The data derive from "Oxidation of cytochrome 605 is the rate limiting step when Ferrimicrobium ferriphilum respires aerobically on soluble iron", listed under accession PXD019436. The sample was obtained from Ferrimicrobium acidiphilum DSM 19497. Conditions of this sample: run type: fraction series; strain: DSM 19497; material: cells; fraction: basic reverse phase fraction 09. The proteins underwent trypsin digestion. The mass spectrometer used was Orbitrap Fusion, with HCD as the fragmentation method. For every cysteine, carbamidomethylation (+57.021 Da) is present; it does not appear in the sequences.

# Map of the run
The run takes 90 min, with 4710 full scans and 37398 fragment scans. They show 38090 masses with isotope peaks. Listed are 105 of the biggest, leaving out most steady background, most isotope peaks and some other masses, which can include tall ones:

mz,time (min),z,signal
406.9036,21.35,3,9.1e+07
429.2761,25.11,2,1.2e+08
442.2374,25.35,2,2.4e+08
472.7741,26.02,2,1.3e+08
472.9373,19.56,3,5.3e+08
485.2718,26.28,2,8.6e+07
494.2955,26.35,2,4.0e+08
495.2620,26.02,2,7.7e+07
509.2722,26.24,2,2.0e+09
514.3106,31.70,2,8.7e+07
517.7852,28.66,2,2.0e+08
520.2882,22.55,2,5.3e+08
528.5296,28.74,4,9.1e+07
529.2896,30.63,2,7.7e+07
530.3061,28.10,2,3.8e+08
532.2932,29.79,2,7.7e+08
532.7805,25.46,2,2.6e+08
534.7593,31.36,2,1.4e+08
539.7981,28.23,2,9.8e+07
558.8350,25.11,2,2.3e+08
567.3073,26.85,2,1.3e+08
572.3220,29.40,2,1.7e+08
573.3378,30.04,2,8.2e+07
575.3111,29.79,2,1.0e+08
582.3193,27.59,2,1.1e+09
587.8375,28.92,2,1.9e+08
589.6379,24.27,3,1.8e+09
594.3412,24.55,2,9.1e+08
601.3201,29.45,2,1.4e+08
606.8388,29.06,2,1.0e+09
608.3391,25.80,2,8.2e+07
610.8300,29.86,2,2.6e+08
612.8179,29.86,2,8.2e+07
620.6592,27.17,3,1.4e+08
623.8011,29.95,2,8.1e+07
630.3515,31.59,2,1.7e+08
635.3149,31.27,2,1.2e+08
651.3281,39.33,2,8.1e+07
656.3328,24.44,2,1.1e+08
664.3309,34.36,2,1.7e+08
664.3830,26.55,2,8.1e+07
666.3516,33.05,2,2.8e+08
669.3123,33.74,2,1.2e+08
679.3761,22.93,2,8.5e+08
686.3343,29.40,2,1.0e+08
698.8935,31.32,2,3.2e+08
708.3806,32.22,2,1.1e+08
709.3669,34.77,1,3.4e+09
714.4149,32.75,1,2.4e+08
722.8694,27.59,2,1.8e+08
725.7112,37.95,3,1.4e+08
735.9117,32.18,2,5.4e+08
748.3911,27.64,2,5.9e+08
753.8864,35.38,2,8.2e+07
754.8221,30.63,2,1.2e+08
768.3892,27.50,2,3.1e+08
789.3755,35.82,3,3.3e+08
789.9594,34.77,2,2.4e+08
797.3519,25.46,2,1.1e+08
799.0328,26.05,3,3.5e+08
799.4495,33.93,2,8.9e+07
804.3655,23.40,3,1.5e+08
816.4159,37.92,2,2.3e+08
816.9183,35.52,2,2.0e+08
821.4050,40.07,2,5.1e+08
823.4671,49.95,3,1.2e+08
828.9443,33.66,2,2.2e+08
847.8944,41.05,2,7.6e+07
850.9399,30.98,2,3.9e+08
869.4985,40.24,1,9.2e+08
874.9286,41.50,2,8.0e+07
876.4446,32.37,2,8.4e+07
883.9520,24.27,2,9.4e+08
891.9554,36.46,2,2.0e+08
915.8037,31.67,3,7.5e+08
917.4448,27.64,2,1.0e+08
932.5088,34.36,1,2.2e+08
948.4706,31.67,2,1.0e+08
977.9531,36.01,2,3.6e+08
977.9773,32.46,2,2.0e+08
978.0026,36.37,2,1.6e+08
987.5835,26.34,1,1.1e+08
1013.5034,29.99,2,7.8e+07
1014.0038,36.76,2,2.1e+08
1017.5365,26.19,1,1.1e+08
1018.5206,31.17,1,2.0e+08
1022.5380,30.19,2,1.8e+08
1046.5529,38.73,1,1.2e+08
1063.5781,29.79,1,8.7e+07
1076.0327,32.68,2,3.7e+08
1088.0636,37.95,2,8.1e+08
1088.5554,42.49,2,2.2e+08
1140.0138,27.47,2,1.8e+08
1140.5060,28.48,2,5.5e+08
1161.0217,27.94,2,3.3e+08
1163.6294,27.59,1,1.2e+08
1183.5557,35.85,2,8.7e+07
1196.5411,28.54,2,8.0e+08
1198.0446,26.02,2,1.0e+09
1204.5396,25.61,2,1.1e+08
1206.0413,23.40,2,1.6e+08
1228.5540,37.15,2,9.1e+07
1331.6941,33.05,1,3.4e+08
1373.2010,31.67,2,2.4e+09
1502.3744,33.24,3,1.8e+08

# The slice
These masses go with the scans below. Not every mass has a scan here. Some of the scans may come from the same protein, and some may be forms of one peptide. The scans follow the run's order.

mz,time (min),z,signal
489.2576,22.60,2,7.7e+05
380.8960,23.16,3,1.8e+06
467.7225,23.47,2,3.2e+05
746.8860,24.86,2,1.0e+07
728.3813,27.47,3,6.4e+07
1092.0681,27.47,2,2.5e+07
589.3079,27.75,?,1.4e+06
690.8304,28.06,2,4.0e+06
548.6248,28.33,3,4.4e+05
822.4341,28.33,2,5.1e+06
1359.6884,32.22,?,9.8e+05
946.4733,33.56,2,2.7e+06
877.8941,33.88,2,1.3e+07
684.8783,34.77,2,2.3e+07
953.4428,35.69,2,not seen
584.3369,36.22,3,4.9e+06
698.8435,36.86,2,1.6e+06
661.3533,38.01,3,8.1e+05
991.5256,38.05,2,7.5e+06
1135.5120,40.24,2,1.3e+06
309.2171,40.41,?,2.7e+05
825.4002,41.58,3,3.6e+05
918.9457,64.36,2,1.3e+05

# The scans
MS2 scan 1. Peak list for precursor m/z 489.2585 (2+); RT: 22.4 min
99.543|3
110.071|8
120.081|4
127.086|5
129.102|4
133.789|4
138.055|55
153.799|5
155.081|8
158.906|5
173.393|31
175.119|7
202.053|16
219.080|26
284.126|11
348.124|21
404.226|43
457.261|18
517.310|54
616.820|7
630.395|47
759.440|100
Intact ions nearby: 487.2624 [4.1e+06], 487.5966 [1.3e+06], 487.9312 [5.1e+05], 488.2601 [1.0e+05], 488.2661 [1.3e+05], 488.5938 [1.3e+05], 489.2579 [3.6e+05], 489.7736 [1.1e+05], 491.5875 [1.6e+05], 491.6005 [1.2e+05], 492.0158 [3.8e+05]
Hits: {"AM[+15.9949]ELIAASR": "very high"}
From: ATP synthase gamma chain (atpG, A0A0D8FW94)
Fragment ions: b(2)-CH4SO 155.081; y(1) 175.119; b(2) 219.080; b(3)-CH4SO 284.126; b(3) 348.124; y(4) 404.226; precursor-CH4SO++ 457.261; y(5) 517.310; y(6) 630.395; y(7) 759.440

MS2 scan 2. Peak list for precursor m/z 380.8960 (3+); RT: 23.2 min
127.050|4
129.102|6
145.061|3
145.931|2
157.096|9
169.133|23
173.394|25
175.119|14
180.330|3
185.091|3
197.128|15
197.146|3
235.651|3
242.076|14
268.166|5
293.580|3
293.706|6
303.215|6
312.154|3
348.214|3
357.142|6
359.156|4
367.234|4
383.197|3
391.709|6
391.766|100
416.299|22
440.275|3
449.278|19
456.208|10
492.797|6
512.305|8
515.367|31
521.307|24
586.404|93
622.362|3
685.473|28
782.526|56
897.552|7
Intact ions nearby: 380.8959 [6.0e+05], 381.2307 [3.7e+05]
Hits: {"VGSDPVAVLKR": "very high"}
From: Small ribosomal subunit protein uS7 (rpsG, A0A0D8FWS8)
Fragment ions: internal-GS-H2O 127.050; a(2) 129.102; internal-GS 145.061; b(2) 157.096; internal-PV-CO 169.133; y(1) 175.119; internal-PV 197.128; internal-PVA 268.166; y(5)++ 293.706; y(2) 303.215; internal-DPV 312.154; internal-GSDP 357.142; b(4) 359.156; internal-PVAV 367.234; y(7)++ 391.766; y(3) 416.299; y(8)-H2O++ 440.275; y(8)++ 449.278; b(5) 456.208; y(9)++ 492.797; y(10)-H2O++ 512.305; y(4) 515.367; y(10)++ 521.307; y(5) 586.404; y(6) 685.473; y(7) 782.526; y(8) 897.552

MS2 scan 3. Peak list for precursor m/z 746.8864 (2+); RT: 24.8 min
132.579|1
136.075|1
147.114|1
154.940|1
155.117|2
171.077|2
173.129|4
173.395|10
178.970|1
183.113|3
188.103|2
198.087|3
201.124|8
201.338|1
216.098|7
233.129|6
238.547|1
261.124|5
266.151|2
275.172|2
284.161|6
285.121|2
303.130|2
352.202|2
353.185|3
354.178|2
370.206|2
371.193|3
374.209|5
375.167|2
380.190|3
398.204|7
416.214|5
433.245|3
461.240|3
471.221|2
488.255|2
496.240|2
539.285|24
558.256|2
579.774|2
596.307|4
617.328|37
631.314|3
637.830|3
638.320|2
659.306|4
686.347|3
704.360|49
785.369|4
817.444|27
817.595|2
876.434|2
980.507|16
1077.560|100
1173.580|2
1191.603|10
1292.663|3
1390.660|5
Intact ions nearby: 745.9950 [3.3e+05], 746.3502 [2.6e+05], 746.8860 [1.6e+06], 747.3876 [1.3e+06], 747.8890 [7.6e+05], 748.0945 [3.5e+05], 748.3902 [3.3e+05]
Hits: {"LSTNPYLSPSSAQK": "very high"}
From: DUF8094 domain-containing protein (FEAC_28360, A0A0D8FQL1)
Fragment ions: Y immonium 136.075; y(1) 147.114; a(2) 173.129; b(2)-H2O 183.113; internal-TN-CO 188.103; internal-TN-H2O 198.087; b(2) 201.124; internal-TN 216.098; internal-PY-CO 233.129; internal-PY 261.124; y(2) 275.172; b(3)-H2O 284.161; internal-STN-H2O 285.121; internal-STN 303.130; internal-PYL 374.209; internal-NPY 375.167; b(4)-H2O 398.204; b(4) 416.214; y(4) 433.245; internal-PYLS 461.240; internal-PSSAQ 471.221; internal-NPYL 488.255; b(5)-NH3 496.240; y(10)++ 539.285; y(11)++ 596.307; y(6) 617.328; y(12)-H2O++ 637.830; y(12)-NH3++ 638.320; b(6)-NH3 659.306; y(7)-H2O 686.347; y(7) 704.360; y(8) 817.444; y(9) 980.507; y(10) 1077.560; y(11) 1191.603; y(12) 1292.663

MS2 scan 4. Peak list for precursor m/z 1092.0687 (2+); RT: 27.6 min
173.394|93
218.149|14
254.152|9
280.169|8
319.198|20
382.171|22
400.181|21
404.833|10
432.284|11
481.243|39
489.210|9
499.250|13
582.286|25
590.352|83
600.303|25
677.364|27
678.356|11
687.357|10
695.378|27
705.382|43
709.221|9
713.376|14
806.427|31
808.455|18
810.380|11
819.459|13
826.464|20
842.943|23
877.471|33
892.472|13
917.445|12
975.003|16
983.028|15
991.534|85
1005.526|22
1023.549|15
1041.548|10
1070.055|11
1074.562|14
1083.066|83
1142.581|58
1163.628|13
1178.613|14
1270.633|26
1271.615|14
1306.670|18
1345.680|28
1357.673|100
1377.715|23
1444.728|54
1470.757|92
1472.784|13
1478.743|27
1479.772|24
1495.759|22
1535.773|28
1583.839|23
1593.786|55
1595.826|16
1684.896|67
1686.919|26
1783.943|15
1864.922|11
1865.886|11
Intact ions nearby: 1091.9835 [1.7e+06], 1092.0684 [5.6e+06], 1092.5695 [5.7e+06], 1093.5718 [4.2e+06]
Hits: {"SNPTVTILSQHQATN[+0.9840]GTLTAK": "very high"}
From: Bacterial membrane protein YfhO (FEAC_03120, A0A0D8FXK0)
Fragment ions: y(2) 218.149; y(3) 319.198; b(4)-H2O 382.171; b(4) 400.181; y(4) 432.284; b(5)-H2O 481.243; b(5) 499.250; b(6)-H2O 582.286; y(6) 590.352; b(6) 600.303; y(7)-H2O 687.357; b(7)-H2O 695.378; y(7) 705.382; b(7) 713.376; y(8) 806.427; b(8)-H2O 808.455; b(8) 826.464; y(16)++ 842.943; y(9) 877.471; y(17)++ 892.472; b(19)-NH3++ 975.003; y(19)-NH3++ 983.028; y(19)++ 991.534; y(10) 1005.526; b(10)-H2O 1023.549; b(10) 1041.548; precursor-H2O++ 1083.066; y(11) 1142.581; b(11) 1178.613; y(12) 1270.633; b(12) 1306.670; y(13) 1357.673; b(13) 1377.715; y(14) 1470.757; b(14) 1478.743; y(15) 1583.839; b(15) 1593.786; y(16) 1684.896; y(17) 1783.943; b(18) 1864.922

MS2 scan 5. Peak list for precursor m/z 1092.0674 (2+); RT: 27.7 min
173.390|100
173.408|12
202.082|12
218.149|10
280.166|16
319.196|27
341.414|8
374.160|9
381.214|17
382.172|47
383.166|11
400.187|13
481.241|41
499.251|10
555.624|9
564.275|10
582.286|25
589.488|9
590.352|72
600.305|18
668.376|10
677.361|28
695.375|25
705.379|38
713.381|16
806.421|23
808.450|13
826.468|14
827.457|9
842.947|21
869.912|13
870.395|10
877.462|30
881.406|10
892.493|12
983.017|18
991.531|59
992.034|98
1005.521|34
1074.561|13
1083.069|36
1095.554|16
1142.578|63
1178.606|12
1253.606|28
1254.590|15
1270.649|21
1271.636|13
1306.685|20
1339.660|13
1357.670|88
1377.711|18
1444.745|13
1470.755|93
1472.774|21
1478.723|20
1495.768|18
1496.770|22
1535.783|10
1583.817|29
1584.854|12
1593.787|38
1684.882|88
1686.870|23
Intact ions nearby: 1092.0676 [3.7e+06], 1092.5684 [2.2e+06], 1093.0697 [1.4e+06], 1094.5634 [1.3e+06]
The same precursor as scan 4 and at about the same time. Shared peaks include scan 4's y(11), y(12), y(13), y(14), y(16), y(16)++, y(17)++ and y(19)++.
Hits: {"SNPTVTILSQHQATN[+0.9840]GTLTAK": "very high"}
From: Bacterial membrane protein YfhO (FEAC_03120, A0A0D8FXK0)
Fragment ions: b(2) 202.082; y(2) 218.149; y(3) 319.196; b(4)-H2O 382.172; b(4) 400.187; b(5)-H2O 481.241; b(5) 499.251; b(6)-H2O 582.286; y(6) 590.352; b(6) 600.305; b(7)-H2O 695.375; y(7) 705.379; b(7) 713.381; y(8) 806.421; b(8)-H2O 808.450; b(8) 826.468; y(16)++ 842.947; y(9) 877.462; y(17)++ 892.493; y(19)-NH3++ 983.017; y(19)++ 991.531; y(19)++ iso1 992.034; y(10) 1005.521; precursor-H2O++ 1083.069; y(11) 1142.578; b(11) 1178.606; y(12)-NH3 1253.606; y(12) 1270.649; b(12) 1306.685; y(13)-H2O 1339.660; y(13) 1357.670; b(13) 1377.711; y(14) 1470.755; b(15) 1593.787; y(16) 1684.882

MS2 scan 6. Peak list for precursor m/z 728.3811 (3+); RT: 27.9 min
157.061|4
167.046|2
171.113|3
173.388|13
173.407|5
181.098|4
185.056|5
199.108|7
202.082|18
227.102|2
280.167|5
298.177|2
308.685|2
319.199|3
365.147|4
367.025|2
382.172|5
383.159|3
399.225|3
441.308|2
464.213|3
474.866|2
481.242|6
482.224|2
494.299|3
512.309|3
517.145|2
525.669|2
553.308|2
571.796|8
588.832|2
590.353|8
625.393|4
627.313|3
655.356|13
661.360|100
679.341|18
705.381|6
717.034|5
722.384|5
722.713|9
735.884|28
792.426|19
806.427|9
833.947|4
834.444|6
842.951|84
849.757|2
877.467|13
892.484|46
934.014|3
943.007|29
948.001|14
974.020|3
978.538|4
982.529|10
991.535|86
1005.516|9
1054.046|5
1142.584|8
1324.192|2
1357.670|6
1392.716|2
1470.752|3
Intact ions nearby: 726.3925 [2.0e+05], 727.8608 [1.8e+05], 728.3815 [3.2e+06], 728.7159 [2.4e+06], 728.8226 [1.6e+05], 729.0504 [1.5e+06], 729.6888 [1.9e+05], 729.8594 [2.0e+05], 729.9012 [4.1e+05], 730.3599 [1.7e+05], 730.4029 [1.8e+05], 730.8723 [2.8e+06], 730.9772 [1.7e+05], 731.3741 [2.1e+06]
The same neutral mass as scan 5, at another charge and at about the same time. The peaks in common include scan 5's y(9), y(10), y(11), y(13), y(14), y(16)++, y(17)++ and y(19)++.
Hits: {"SNPTVTILSQHQATN[+0.9840]GTLTAK": "very high"}
From: Bacterial membrane protein YfhO (FEAC_03120, A0A0D8FXK0)
Fragment ions: internal-PT-CO 171.113; internal-PT-H2O 181.098; b(2)-NH3 185.056; internal-PT 199.108; b(2) 202.082; internal-PTV-H2O 280.167; internal-PTV 298.177; y(3) 319.199; b(4)-H2O 382.172; b(4)-NH3 383.159; internal-PTVT 399.225; b(5)-H2O 481.242; b(5)-NH3 482.224; internal-PTVTI 512.309; y(11)++ 571.796; y(6) 590.353; internal-PTVTIL 625.393; y(12)-NH3++ 627.313; y(19)+++ 661.360; y(13)++ 679.341; y(7) 705.381; precursor-H2O+++ 722.384; precursor-NH3+++ 722.713; y(14)++ 735.884; y(15)++ 792.426; y(8) 806.427; y(16)-H2O++ 833.947; y(16)-NH3++ 834.444; y(16)++ 842.951; y(9) 877.467; y(17)++ 892.484; y(18)++ 943.007; y(19)-H2O++ 982.529; y(19)++ 991.535; y(10) 1005.516; y(11) 1142.584; y(13) 1357.670; y(14) 1470.752

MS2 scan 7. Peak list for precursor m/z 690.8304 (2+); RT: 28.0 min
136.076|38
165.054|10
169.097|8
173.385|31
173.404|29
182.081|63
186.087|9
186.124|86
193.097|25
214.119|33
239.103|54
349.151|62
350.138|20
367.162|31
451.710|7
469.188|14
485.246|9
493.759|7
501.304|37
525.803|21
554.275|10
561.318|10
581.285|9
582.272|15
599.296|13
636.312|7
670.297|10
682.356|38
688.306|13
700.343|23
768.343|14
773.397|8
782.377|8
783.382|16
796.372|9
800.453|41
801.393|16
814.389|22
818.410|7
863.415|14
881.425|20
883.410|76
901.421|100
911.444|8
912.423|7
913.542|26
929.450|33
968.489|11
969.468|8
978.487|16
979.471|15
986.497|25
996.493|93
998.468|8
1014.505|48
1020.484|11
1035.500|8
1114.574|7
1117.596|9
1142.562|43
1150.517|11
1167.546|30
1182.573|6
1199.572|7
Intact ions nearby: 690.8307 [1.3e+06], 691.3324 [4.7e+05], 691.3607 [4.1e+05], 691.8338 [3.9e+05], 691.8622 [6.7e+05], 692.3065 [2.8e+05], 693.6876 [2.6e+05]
Hits: {"NVFTHTNSIQGY": "very high"}
From: Bacterial membrane protein YfhO (FEAC_03120, A0A0D8FXK0)
Fragment ions: Y immonium 136.076; y(1) 182.081; internal-QG 186.087; a(2) 186.124; b(2) 214.119; y(2) 239.103; y(3)-H2O 349.151; y(3)-NH3 350.138; y(3) 367.162; y(8)-NH3++ 451.710; b(5)-H2O 581.285; b(5)-NH3 582.272; b(5) 599.296; b(6) 700.343; y(7) 782.377; b(7)-H2O 796.372; b(7) 814.389; b(8)-H2O 883.410; b(8) 901.421; b(9)-H2O 996.493; b(9) 1014.505; y(9) 1020.484; a(10) 1114.574; b(10) 1142.562; y(10)-NH3 1150.517; y(10) 1167.546; b(11) 1199.572

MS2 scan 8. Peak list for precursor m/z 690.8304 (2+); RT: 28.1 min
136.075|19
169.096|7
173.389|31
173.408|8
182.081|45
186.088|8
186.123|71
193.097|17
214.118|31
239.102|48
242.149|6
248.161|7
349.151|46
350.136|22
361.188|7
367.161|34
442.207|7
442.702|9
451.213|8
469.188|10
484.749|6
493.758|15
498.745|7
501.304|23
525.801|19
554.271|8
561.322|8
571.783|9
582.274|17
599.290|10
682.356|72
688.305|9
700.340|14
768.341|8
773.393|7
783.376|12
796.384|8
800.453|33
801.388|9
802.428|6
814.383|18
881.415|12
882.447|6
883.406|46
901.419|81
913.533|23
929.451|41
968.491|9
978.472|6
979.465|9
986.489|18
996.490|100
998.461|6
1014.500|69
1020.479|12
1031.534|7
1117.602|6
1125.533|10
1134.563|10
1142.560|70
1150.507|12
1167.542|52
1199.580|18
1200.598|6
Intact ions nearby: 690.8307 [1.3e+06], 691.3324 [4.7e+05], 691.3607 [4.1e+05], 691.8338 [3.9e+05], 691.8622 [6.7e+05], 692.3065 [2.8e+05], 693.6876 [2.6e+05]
The same precursor as scan 7 and at about the same time. Recurring here: that scan's b(9), b(10), b(11), y(1), y(2), y(3), y(9) and y(10).
Hits: {"NVFTHTNSIQGY": "very high"}
From: Bacterial membrane protein YfhO (FEAC_03120, A0A0D8FXK0)
Fragment ions: Y immonium 136.075; y(1) 182.081; internal-QG 186.088; a(2) 186.123; b(2) 214.118; y(2) 239.102; internal-IQ 242.149; y(3)-H2O 349.151; y(3)-NH3 350.136; b(3) 361.188; y(3) 367.161; b(8)-H2O++ 442.207; b(8)-NH3++ 442.702; b(8)++ 451.213; b(9)-H2O++ 498.745; b(10)++ 571.783; b(5) 599.290; b(6) 700.340; b(7) 814.383; b(8)-H2O 883.406; b(8) 901.419; b(9)-H2O 996.490; b(9) 1014.500; y(9) 1020.479; b(10)-NH3 1125.533; b(10) 1142.560; y(10)-NH3 1150.507; y(10) 1167.542; b(11) 1199.580

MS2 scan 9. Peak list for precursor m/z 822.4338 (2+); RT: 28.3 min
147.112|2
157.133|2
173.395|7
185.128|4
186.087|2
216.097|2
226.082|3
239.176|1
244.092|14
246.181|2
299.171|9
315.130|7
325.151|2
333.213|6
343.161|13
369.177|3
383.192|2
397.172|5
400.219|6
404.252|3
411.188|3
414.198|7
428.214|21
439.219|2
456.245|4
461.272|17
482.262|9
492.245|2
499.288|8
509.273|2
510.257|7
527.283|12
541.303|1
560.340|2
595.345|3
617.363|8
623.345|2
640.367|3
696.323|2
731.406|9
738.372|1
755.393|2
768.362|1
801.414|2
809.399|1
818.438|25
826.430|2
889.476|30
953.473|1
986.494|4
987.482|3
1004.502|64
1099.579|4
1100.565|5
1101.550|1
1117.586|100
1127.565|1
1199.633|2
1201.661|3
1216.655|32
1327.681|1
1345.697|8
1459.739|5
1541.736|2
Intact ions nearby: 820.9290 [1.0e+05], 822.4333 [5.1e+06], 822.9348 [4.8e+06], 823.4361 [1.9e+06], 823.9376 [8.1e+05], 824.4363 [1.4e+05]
Hits: {"LANEVLDASNGVGASVK": "very high"}
From: Small ribosomal subunit protein uS7 (rpsG, A0A0D8FWS8)
Fragment ions: y(1) 147.112; a(2) 157.133; b(2) 185.128; internal-AN 186.087; internal-GAS 216.097; internal-NE-H2O 226.082; internal-NE 244.092; y(2) 246.181; b(3) 299.171; internal-ANE 315.130; internal-NEV-H2O 325.151; y(3) 333.213; internal-NEV 343.161; a(4) 400.219; y(4) 404.252; b(4)-NH3 411.188; internal-ANEV 414.198; b(4) 428.214; internal-NEVL 456.245; y(5) 461.272; a(5) 499.288; b(5)-H2O 509.273; b(5)-NH3 510.257; b(5) 527.283; y(6) 560.340; y(7) 617.363; b(6)-NH3 623.345; b(6) 640.367; y(8) 731.406; b(7)-NH3 738.372; b(7) 755.393; y(9)-NH3 801.414; b(8)-NH3 809.399; y(9) 818.438; b(8) 826.430; y(10) 889.476; y(11)-H2O 986.494; y(11)-NH3 987.482; y(11) 1004.502; y(12)-H2O 1099.579; y(12)-NH3 1100.565; y(12) 1117.586; y(13)-NH3 1199.633; y(13) 1216.655; y(14)-H2O 1327.681; y(14) 1345.697; y(15) 1459.739

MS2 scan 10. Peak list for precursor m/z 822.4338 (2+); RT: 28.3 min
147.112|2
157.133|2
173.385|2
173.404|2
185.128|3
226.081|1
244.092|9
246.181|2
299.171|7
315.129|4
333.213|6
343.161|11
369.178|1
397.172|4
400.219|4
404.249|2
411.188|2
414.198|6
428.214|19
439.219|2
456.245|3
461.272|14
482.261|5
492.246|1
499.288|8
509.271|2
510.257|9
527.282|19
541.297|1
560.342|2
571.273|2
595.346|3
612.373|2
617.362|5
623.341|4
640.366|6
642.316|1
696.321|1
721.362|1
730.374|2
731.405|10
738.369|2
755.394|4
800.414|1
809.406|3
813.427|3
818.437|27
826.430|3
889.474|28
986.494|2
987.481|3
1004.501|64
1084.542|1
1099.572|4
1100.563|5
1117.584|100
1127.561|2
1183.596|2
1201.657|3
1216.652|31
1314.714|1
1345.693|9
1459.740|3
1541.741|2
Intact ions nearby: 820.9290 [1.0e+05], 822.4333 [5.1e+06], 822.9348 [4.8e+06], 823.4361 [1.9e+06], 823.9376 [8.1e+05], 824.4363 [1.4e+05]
The same precursor as scan 9 and at about the same time. Recurring here: that scan's y(8), y(9), y(10), y(11), y(12), y(13), y(14) and y(15).
Hits: {"LANEVLDASNGVGASVK": "very high"}
From: Small ribosomal subunit protein uS7 (rpsG, A0A0D8FWS8)
Fragment ions: y(1) 147.112; a(2) 157.133; b(2) 185.128; internal-NE-H2O 226.081; internal-NE 244.092; y(2) 246.181; b(3) 299.171; internal-ANE 315.129; y(3) 333.213; internal-NEV 343.161; a(4) 400.219; y(4) 404.249; b(4)-NH3 411.188; internal-ANEV 414.198; b(4) 428.214; internal-NEVL 456.245; y(5) 461.272; a(5) 499.288; b(5)-H2O 509.271; b(5)-NH3 510.257; b(5) 527.282; y(6) 560.342; a(6) 612.373; y(7) 617.362; b(6)-NH3 623.341; b(6) 640.366; y(15)-H2O++ 721.362; y(15)++ 730.374; y(8) 731.405; b(7)-NH3 738.369; b(7) 755.394; b(8)-NH3 809.406; precursor-H2O++ 813.427; y(9) 818.437; b(8) 826.430; y(10) 889.474; y(11)-H2O 986.494; y(11)-NH3 987.481; y(11) 1004.501; y(12)-H2O 1099.572; y(12)-NH3 1100.563; y(12) 1117.584; b(12) 1183.596; y(13) 1216.652; y(14) 1345.693; y(15) 1459.740

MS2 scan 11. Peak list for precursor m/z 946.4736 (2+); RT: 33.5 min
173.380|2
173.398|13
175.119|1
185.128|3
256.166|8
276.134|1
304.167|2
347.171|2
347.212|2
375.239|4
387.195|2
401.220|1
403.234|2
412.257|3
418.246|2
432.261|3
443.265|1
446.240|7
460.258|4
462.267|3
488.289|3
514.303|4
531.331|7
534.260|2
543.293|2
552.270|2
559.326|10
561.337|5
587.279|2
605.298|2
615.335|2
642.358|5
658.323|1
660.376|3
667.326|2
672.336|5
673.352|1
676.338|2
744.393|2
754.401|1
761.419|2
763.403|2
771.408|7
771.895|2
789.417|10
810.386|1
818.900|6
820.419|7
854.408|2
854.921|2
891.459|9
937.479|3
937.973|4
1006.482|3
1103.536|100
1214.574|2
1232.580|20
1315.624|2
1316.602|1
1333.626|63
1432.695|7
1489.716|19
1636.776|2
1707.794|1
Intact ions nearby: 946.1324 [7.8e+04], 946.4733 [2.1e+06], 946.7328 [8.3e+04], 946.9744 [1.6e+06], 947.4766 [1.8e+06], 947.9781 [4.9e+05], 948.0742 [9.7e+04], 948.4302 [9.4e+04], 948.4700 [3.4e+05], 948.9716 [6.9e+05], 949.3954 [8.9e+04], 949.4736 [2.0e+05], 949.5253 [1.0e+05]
Hits: {"LAAFGVTEPDAGSDVSSLR": "very high"}
From: Acyl-CoA dehydrogenase (acdA4, A0A0D8FTX5)
Fragment ions: y(1) 175.119; b(2) 185.128; b(3) 256.166; internal-AFG 276.134; internal-FGV 304.167; internal-AAFG 347.171; y(3) 375.239; b(4) 403.234; a(5) 432.261; b(5) 460.258; y(4) 462.267; a(6) 531.331; y(11)++ 552.270; b(6) 559.326; y(5) 561.337; b(7)-H2O 642.358; b(7) 660.376; y(13)++ 667.326; a(8) 761.419; y(7) 763.403; b(8)-H2O 771.408; b(8) 789.417; y(16)-NH3++ 810.386; y(16)++ 818.900; y(8) 820.419; y(17)++ 854.408; y(9) 891.459; precursor-H2O++ 937.479; precursor-NH3++ 937.973; y(10) 1006.482; y(11) 1103.536; y(12)-H2O 1214.574; y(12) 1232.580; y(13)-H2O 1315.624; y(13)-NH3 1316.602; y(13) 1333.626; y(14) 1432.695; y(15) 1489.716; y(16) 1636.776; y(17) 1707.794

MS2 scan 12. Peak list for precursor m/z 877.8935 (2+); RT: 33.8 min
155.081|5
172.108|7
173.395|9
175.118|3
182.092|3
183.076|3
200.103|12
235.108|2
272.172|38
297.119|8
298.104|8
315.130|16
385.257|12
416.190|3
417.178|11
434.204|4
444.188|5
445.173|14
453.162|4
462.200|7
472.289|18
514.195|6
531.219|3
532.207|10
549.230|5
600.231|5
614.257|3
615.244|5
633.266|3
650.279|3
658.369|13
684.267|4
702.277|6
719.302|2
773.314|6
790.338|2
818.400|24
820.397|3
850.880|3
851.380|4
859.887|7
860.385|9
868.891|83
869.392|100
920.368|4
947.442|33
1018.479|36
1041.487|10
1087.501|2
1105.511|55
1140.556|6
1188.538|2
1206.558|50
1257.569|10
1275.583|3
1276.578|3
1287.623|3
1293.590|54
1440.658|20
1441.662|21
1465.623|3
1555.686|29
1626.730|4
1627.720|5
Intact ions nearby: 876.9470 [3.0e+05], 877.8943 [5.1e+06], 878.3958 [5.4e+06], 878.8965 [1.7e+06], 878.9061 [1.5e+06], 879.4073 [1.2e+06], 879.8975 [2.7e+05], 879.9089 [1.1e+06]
Hits: {"QADFSTSAECWSLPR": "very high"}
From: DUF8094 domain-containing protein (FEAC_28360, A0A0D8FQL1)
Fragment ions: a(2) 172.108; y(1) 175.118; b(2)-H2O 182.092; b(2)-NH3 183.076; b(2) 200.103; internal-FS 235.108; y(2) 272.172; b(3)-H2O 297.119; b(3)-NH3 298.104; b(3) 315.130; y(3) 385.257; a(4) 434.204; b(4)-H2O 444.188; b(4)-NH3 445.173; b(4) 462.200; y(4) 472.289; b(5)-H2O 531.219; b(5)-NH3 532.207; b(5) 549.230; b(6) 650.279; y(5) 658.369; b(7)-H2O 719.302; b(8)-H2O 790.338; y(6) 818.400; precursor-H2O++ 868.891; precursor-H2O++ iso1 869.392; b(9)-NH3 920.368; y(7) 947.442; y(8) 1018.479; y(9)-H2O 1087.501; y(9) 1105.511; y(10)-H2O 1188.538; y(10) 1206.558; y(11)-H2O 1275.583; y(11)-H2O iso1 1276.578; y(11) 1293.590; y(12) 1440.658; y(12) iso1 1441.662; y(13) 1555.686; y(14) 1626.730; y(14) iso1 1627.720

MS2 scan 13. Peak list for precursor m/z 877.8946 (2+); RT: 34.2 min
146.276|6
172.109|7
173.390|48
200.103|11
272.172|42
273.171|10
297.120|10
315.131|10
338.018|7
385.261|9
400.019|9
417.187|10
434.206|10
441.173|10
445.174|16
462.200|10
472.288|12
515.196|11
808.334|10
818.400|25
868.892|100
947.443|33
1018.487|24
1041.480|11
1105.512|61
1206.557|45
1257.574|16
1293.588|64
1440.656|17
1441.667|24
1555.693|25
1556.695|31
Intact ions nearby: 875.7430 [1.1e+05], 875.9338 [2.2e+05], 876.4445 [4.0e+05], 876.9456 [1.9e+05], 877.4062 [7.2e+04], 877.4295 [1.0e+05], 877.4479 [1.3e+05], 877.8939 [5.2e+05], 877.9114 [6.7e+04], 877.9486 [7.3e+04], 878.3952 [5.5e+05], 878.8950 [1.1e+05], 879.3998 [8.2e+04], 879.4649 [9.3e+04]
The same precursor as scan 12 and at about the same time. The peaks in common include scan 12's y(6), y(7), y(8), y(9), y(10), y(11), y(12) and y(13).
Hits: {"QADFSTSAECWSLPR": "very high"}
From: DUF8094 domain-containing protein (FEAC_28360, A0A0D8FQL1)
Fragment ions: a(2) 172.109; b(2) 200.103; y(2) 272.172; b(3)-H2O 297.120; b(3) 315.131; y(3) 385.261; a(4) 434.206; b(4)-NH3 445.174; b(4) 462.200; y(4) 472.288; y(6) 818.400; precursor-H2O++ 868.892; y(7) 947.443; y(8) 1018.487; y(9) 1105.512; y(10) 1206.557; y(11) 1293.588; y(12) 1440.656; y(12) iso1 1441.667; y(13) 1555.693; y(13) iso1 1556.695

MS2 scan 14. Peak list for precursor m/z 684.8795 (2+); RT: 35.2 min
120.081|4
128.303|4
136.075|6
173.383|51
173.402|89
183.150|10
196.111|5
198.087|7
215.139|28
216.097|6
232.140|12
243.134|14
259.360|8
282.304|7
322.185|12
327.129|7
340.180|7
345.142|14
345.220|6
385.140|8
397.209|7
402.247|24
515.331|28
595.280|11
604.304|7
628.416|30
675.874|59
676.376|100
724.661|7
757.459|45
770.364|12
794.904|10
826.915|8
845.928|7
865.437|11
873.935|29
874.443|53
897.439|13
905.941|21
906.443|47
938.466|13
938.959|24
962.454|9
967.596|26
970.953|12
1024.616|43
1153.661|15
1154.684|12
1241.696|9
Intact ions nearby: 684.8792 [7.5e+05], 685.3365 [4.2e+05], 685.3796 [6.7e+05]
Hits: {"QSEGPIEIIGIGR": "very high"}
From: ATP synthase gamma chain (atpG, A0A0D8FW94)
Fragment ions: b(2)-H2O 198.087; internal-IE-CO 215.139; b(2) 216.097; y(2) 232.140; internal-IE 243.134; b(3)-H2O 327.129; b(3) 345.142; b(4)-NH3 385.140; internal-EGPI 397.209; y(4) 402.247; y(5) 515.331; y(6) 628.416; precursor-H2O++ 675.874; y(7) 757.459; y(9) 967.596; y(10) 1024.616; y(11) 1153.661

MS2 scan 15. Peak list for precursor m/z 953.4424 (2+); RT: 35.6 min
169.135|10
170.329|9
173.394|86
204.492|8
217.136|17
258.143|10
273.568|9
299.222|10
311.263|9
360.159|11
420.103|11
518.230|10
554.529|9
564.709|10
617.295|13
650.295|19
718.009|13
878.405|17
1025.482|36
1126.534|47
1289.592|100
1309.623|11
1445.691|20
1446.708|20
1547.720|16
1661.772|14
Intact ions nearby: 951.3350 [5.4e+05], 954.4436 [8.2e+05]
Hits: {"LMDTGVYTFEVDTDATK": "very high"}
From: Large ribosomal subunit protein uL23 (rplW, A0A0D8FXM9)
Fragment ions: a(2) 217.136; b(3) 360.159; b(5) 518.230; b(6) 617.295; y(6) 650.295; y(8) 878.405; y(9) 1025.482; y(10) 1126.534; y(11) 1289.592; y(13) 1445.691; y(15) 1661.772

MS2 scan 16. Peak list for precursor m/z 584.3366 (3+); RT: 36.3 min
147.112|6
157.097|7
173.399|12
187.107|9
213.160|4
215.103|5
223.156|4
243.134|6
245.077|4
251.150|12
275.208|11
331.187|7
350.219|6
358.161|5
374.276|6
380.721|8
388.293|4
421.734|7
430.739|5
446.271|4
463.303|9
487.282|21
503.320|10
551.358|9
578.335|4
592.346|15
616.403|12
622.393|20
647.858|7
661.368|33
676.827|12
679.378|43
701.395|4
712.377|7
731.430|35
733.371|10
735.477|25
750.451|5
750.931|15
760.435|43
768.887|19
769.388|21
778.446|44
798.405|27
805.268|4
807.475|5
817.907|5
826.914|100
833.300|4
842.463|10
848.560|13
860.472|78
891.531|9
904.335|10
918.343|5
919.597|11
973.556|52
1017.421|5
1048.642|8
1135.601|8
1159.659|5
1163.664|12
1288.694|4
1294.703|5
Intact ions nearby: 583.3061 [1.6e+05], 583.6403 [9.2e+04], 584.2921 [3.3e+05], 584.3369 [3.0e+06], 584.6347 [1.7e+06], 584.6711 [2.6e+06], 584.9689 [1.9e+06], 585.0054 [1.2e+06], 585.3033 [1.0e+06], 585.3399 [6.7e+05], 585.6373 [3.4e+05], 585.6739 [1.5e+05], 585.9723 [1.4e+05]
Hits: {"HLVIESVIEDIEVKK": "very high"}
From: 3-hydroxybutyryl-CoA dehydrogenase (fadB22, A0A0D8FUY7)
Fragment ions: y(1) 147.112; internal-SV 187.107; internal-LV 213.160; a(2) 223.156; internal-IE 243.134; internal-ED 245.077; b(2) 251.150; y(2) 275.208; b(6)-H2O++ 331.187; b(3) 350.219; internal-IED 358.161; y(3) 374.276; b(7)-H2O++ 380.721; y(7)-H2O++ 421.734; y(7)++ 430.739; b(8)++ 446.271; b(4) 463.303; y(8)++ 487.282; y(4) 503.320; precursor-H2O+++ 578.335; b(5) 592.346; y(5) 616.403; b(6)-H2O 661.368; b(6) 679.378; y(12)++ 701.395; y(6) 731.430; a(7) 750.451; y(13)++ 750.931; b(7)-H2O 760.435; b(7) 778.446; y(14)++ 807.475; y(7)-H2O 842.463; y(7) 860.472; b(8) 891.531; y(8) 973.556; b(10) 1135.601; y(10) 1159.659; y(11) 1288.694

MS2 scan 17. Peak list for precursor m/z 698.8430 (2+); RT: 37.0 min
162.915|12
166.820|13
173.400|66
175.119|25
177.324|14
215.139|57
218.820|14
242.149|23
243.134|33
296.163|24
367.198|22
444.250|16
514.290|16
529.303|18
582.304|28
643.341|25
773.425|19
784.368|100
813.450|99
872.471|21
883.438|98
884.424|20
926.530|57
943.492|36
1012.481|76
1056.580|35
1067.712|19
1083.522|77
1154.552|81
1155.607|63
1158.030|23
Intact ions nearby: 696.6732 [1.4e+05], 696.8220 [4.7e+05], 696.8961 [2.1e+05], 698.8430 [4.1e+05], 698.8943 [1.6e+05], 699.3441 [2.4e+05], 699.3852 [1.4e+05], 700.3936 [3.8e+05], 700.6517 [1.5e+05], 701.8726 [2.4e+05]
Hits: {"ELAAEVSDYLMR": "very high"}
From: VIT family protein (FEAC_13680, A0A0D8FUT4)
Fragment ions: y(1) 175.119; a(2) 215.139; b(2) 243.134; b(3)-H2O 296.163; b(4)-H2O 367.198; y(4) 582.304; y(6) 784.368; y(7) 883.438; y(8) 1012.481; y(9) 1083.522; y(10) 1154.552

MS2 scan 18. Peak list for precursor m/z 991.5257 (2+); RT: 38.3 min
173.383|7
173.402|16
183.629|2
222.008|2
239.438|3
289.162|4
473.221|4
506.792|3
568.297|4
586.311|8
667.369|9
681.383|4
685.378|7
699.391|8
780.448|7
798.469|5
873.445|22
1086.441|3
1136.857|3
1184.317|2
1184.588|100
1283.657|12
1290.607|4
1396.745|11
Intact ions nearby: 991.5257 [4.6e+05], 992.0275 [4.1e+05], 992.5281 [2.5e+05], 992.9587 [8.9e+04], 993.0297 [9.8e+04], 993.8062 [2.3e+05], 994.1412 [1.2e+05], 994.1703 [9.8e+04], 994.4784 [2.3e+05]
Hits: {"LEETILVPVDPSSVVDNR": "high"}
From: ATP synthase gamma chain (atpG, A0A0D8FW94)
Fragment ions: y(2) 289.162; b(4) 473.221; b(5)-H2O 568.297; b(5) 586.311; b(6)-H2O 681.383; b(6) 699.391; b(7)-H2O 780.448; b(7) 798.469; y(8) 873.445; y(11) 1184.588; y(12) 1283.657; y(13) 1396.745

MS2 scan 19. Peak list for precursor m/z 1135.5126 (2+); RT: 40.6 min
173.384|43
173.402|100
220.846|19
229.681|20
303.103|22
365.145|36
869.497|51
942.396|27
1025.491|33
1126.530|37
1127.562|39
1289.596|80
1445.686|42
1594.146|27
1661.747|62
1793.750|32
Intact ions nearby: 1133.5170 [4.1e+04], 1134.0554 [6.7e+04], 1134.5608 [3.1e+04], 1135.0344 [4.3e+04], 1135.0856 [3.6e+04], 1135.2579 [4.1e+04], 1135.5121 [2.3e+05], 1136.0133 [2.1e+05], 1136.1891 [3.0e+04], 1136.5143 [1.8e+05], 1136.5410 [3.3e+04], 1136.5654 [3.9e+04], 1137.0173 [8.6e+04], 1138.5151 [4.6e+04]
Relative to scan 15, the neutral mass is about 364.14 Da heavier. Shared peaks include that scan's y(9), y(10), y(11), y(13) and y(15).
Hits: {"SYNLMDTGVYTFEVDTDATK": "high"}
From: Large ribosomal subunit protein uL23 (rplW, A0A0D8FXM9)
Fragment ions: b(3) 365.145; y(9) 1025.491; y(10) 1126.530; y(11) 1289.596; y(13) 1445.686; y(15) 1661.747

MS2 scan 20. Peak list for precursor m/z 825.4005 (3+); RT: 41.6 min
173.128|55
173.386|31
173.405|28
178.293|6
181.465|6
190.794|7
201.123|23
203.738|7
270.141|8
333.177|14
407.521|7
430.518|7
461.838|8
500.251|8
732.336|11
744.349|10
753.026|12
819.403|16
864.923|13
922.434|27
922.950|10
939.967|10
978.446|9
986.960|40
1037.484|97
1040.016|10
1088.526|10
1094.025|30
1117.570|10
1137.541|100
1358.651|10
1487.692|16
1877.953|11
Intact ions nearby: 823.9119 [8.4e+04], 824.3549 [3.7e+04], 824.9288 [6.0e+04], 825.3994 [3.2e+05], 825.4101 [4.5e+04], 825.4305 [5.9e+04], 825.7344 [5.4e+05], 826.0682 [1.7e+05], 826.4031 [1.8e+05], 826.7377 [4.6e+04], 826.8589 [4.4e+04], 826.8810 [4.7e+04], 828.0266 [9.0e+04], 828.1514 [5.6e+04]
Hits: {"SLSLTEDQIELQQWAHDFADK": "very high"}
From: Acyl-CoA dehydrogenase (acdA4, A0A0D8FTX5)
Fragment ions: a(2) 173.128; b(2) 201.123; b(3)-H2O 270.141; y(3) 333.177; y(6) 732.336; y(12)++ 744.349; precursor-H2O+++ 819.403; y(14)++ 864.923; y(15)++ 922.434; y(16)-NH3++ 978.446; y(16)++ 986.960; y(17)++ 1037.484; y(18)++ 1094.025; y(19)++ 1137.541; y(11) 1358.651; y(12) 1487.692

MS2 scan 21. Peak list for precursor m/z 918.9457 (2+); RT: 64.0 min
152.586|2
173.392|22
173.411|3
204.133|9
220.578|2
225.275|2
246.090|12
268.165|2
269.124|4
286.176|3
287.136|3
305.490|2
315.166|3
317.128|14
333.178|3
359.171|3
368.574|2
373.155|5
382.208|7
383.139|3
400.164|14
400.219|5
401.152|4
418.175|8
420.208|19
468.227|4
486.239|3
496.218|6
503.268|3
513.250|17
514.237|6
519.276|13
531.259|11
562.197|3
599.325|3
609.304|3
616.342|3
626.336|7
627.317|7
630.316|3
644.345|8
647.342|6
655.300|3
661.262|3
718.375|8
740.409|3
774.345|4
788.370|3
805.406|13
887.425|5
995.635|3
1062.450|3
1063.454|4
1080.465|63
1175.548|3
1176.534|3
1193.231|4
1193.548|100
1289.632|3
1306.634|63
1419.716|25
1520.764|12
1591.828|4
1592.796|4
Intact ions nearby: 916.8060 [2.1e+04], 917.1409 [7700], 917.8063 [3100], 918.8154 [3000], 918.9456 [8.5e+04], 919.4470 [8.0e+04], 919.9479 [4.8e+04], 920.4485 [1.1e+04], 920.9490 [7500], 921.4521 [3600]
Hits: no confident match

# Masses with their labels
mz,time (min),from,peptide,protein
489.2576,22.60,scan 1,AM[+15.9949]ELIAASR,atpG
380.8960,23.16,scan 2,VGSDPVAVLKR,rpsG
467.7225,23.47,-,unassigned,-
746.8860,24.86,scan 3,LSTNPYLSPSSAQK,DUF8094 domain-containing protein (A0A0D8FQL1)
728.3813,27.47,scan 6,SNPTVTILSQHQATN[+0.9840]GTLTAK,Bacterial membrane protein YfhO (A0A0D8FXK0)
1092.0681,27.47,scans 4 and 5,SNPTVTILSQHQATN[+0.9840]GTLTAK,Bacterial membrane protein YfhO (A0A0D8FXK0)
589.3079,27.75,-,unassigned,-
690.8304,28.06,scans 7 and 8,NVFTHTNSIQGY,Bacterial membrane protein YfhO (A0A0D8FXK0)
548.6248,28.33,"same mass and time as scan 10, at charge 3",LANEVLDASNGVGASVK,rpsG
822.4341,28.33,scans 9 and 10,LANEVLDASNGVGASVK,rpsG
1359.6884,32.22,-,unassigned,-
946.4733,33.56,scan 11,LAAFGVTEPDAGSDVSSLR,acdA4
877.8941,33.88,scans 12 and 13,QADFSTSAECWSLPR,DUF8094 domain-containing protein (A0A0D8FQL1)
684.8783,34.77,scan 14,QSEGPIEIIGIGR,atpG
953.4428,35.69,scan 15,LMDTGVYTFEVDTDATK,rplW
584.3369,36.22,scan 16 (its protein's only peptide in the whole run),HLVIESVIEDIEVKK,fadB22 (rests on one peptide)
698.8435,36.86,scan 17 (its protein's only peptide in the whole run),ELAAEVSDYLMR,VIT family protein (A0A0D8FUT4) (rests on one peptide)
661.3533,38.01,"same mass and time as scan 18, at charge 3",LEETILVPVDPSSVVDNR,atpG
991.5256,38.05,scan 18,LEETILVPVDPSSVVDNR,atpG
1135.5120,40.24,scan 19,SYNLMDTGVYTFEVDTDATK,rplW
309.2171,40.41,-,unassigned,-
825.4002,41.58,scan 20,SLSLTEDQIELQQWAHDFADK,acdA4
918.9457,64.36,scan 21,unassigned,-

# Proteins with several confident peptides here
- Scans 1, 14 and 18: 3 peptides of ATP synthase gamma chain (atpG, A0A0D8FW94). These scans cover residues 25-33, 106-118 and 181-198 of its 300 residues.
- Scans 2, 9 and 10: 2 peptides of Small ribosomal subunit protein uS7 (rpsG, A0A0D8FWS8). These scans cover residues 54-64 and 120-136 of its 156 residues.
- Scans 3, 12 and 13: 2 peptides of DUF8094 domain-containing protein (FEAC_28360, A0A0D8FQL1). These scans cover residues 238-266 of its 378 residues.
- Scans 4, 5, 6, 7 and 8: 2 peptides of Bacterial membrane protein YfhO (FEAC_03120, A0A0D8FXK0). These scans cover residues 556-567 and 767-787 of its 874 residues.
- Scans 11 and 20: 2 peptides of Acyl-CoA dehydrogenase (acdA4, A0A0D8FTX5). These scans cover residues 5-25 and 124-142 of its 404 residues.
- Scans 15 and 19: 2 peptides of Large ribosomal subunit protein uL23 (rplW, A0A0D8FXM9). These scans cover residues 19-38 of its 98 residues.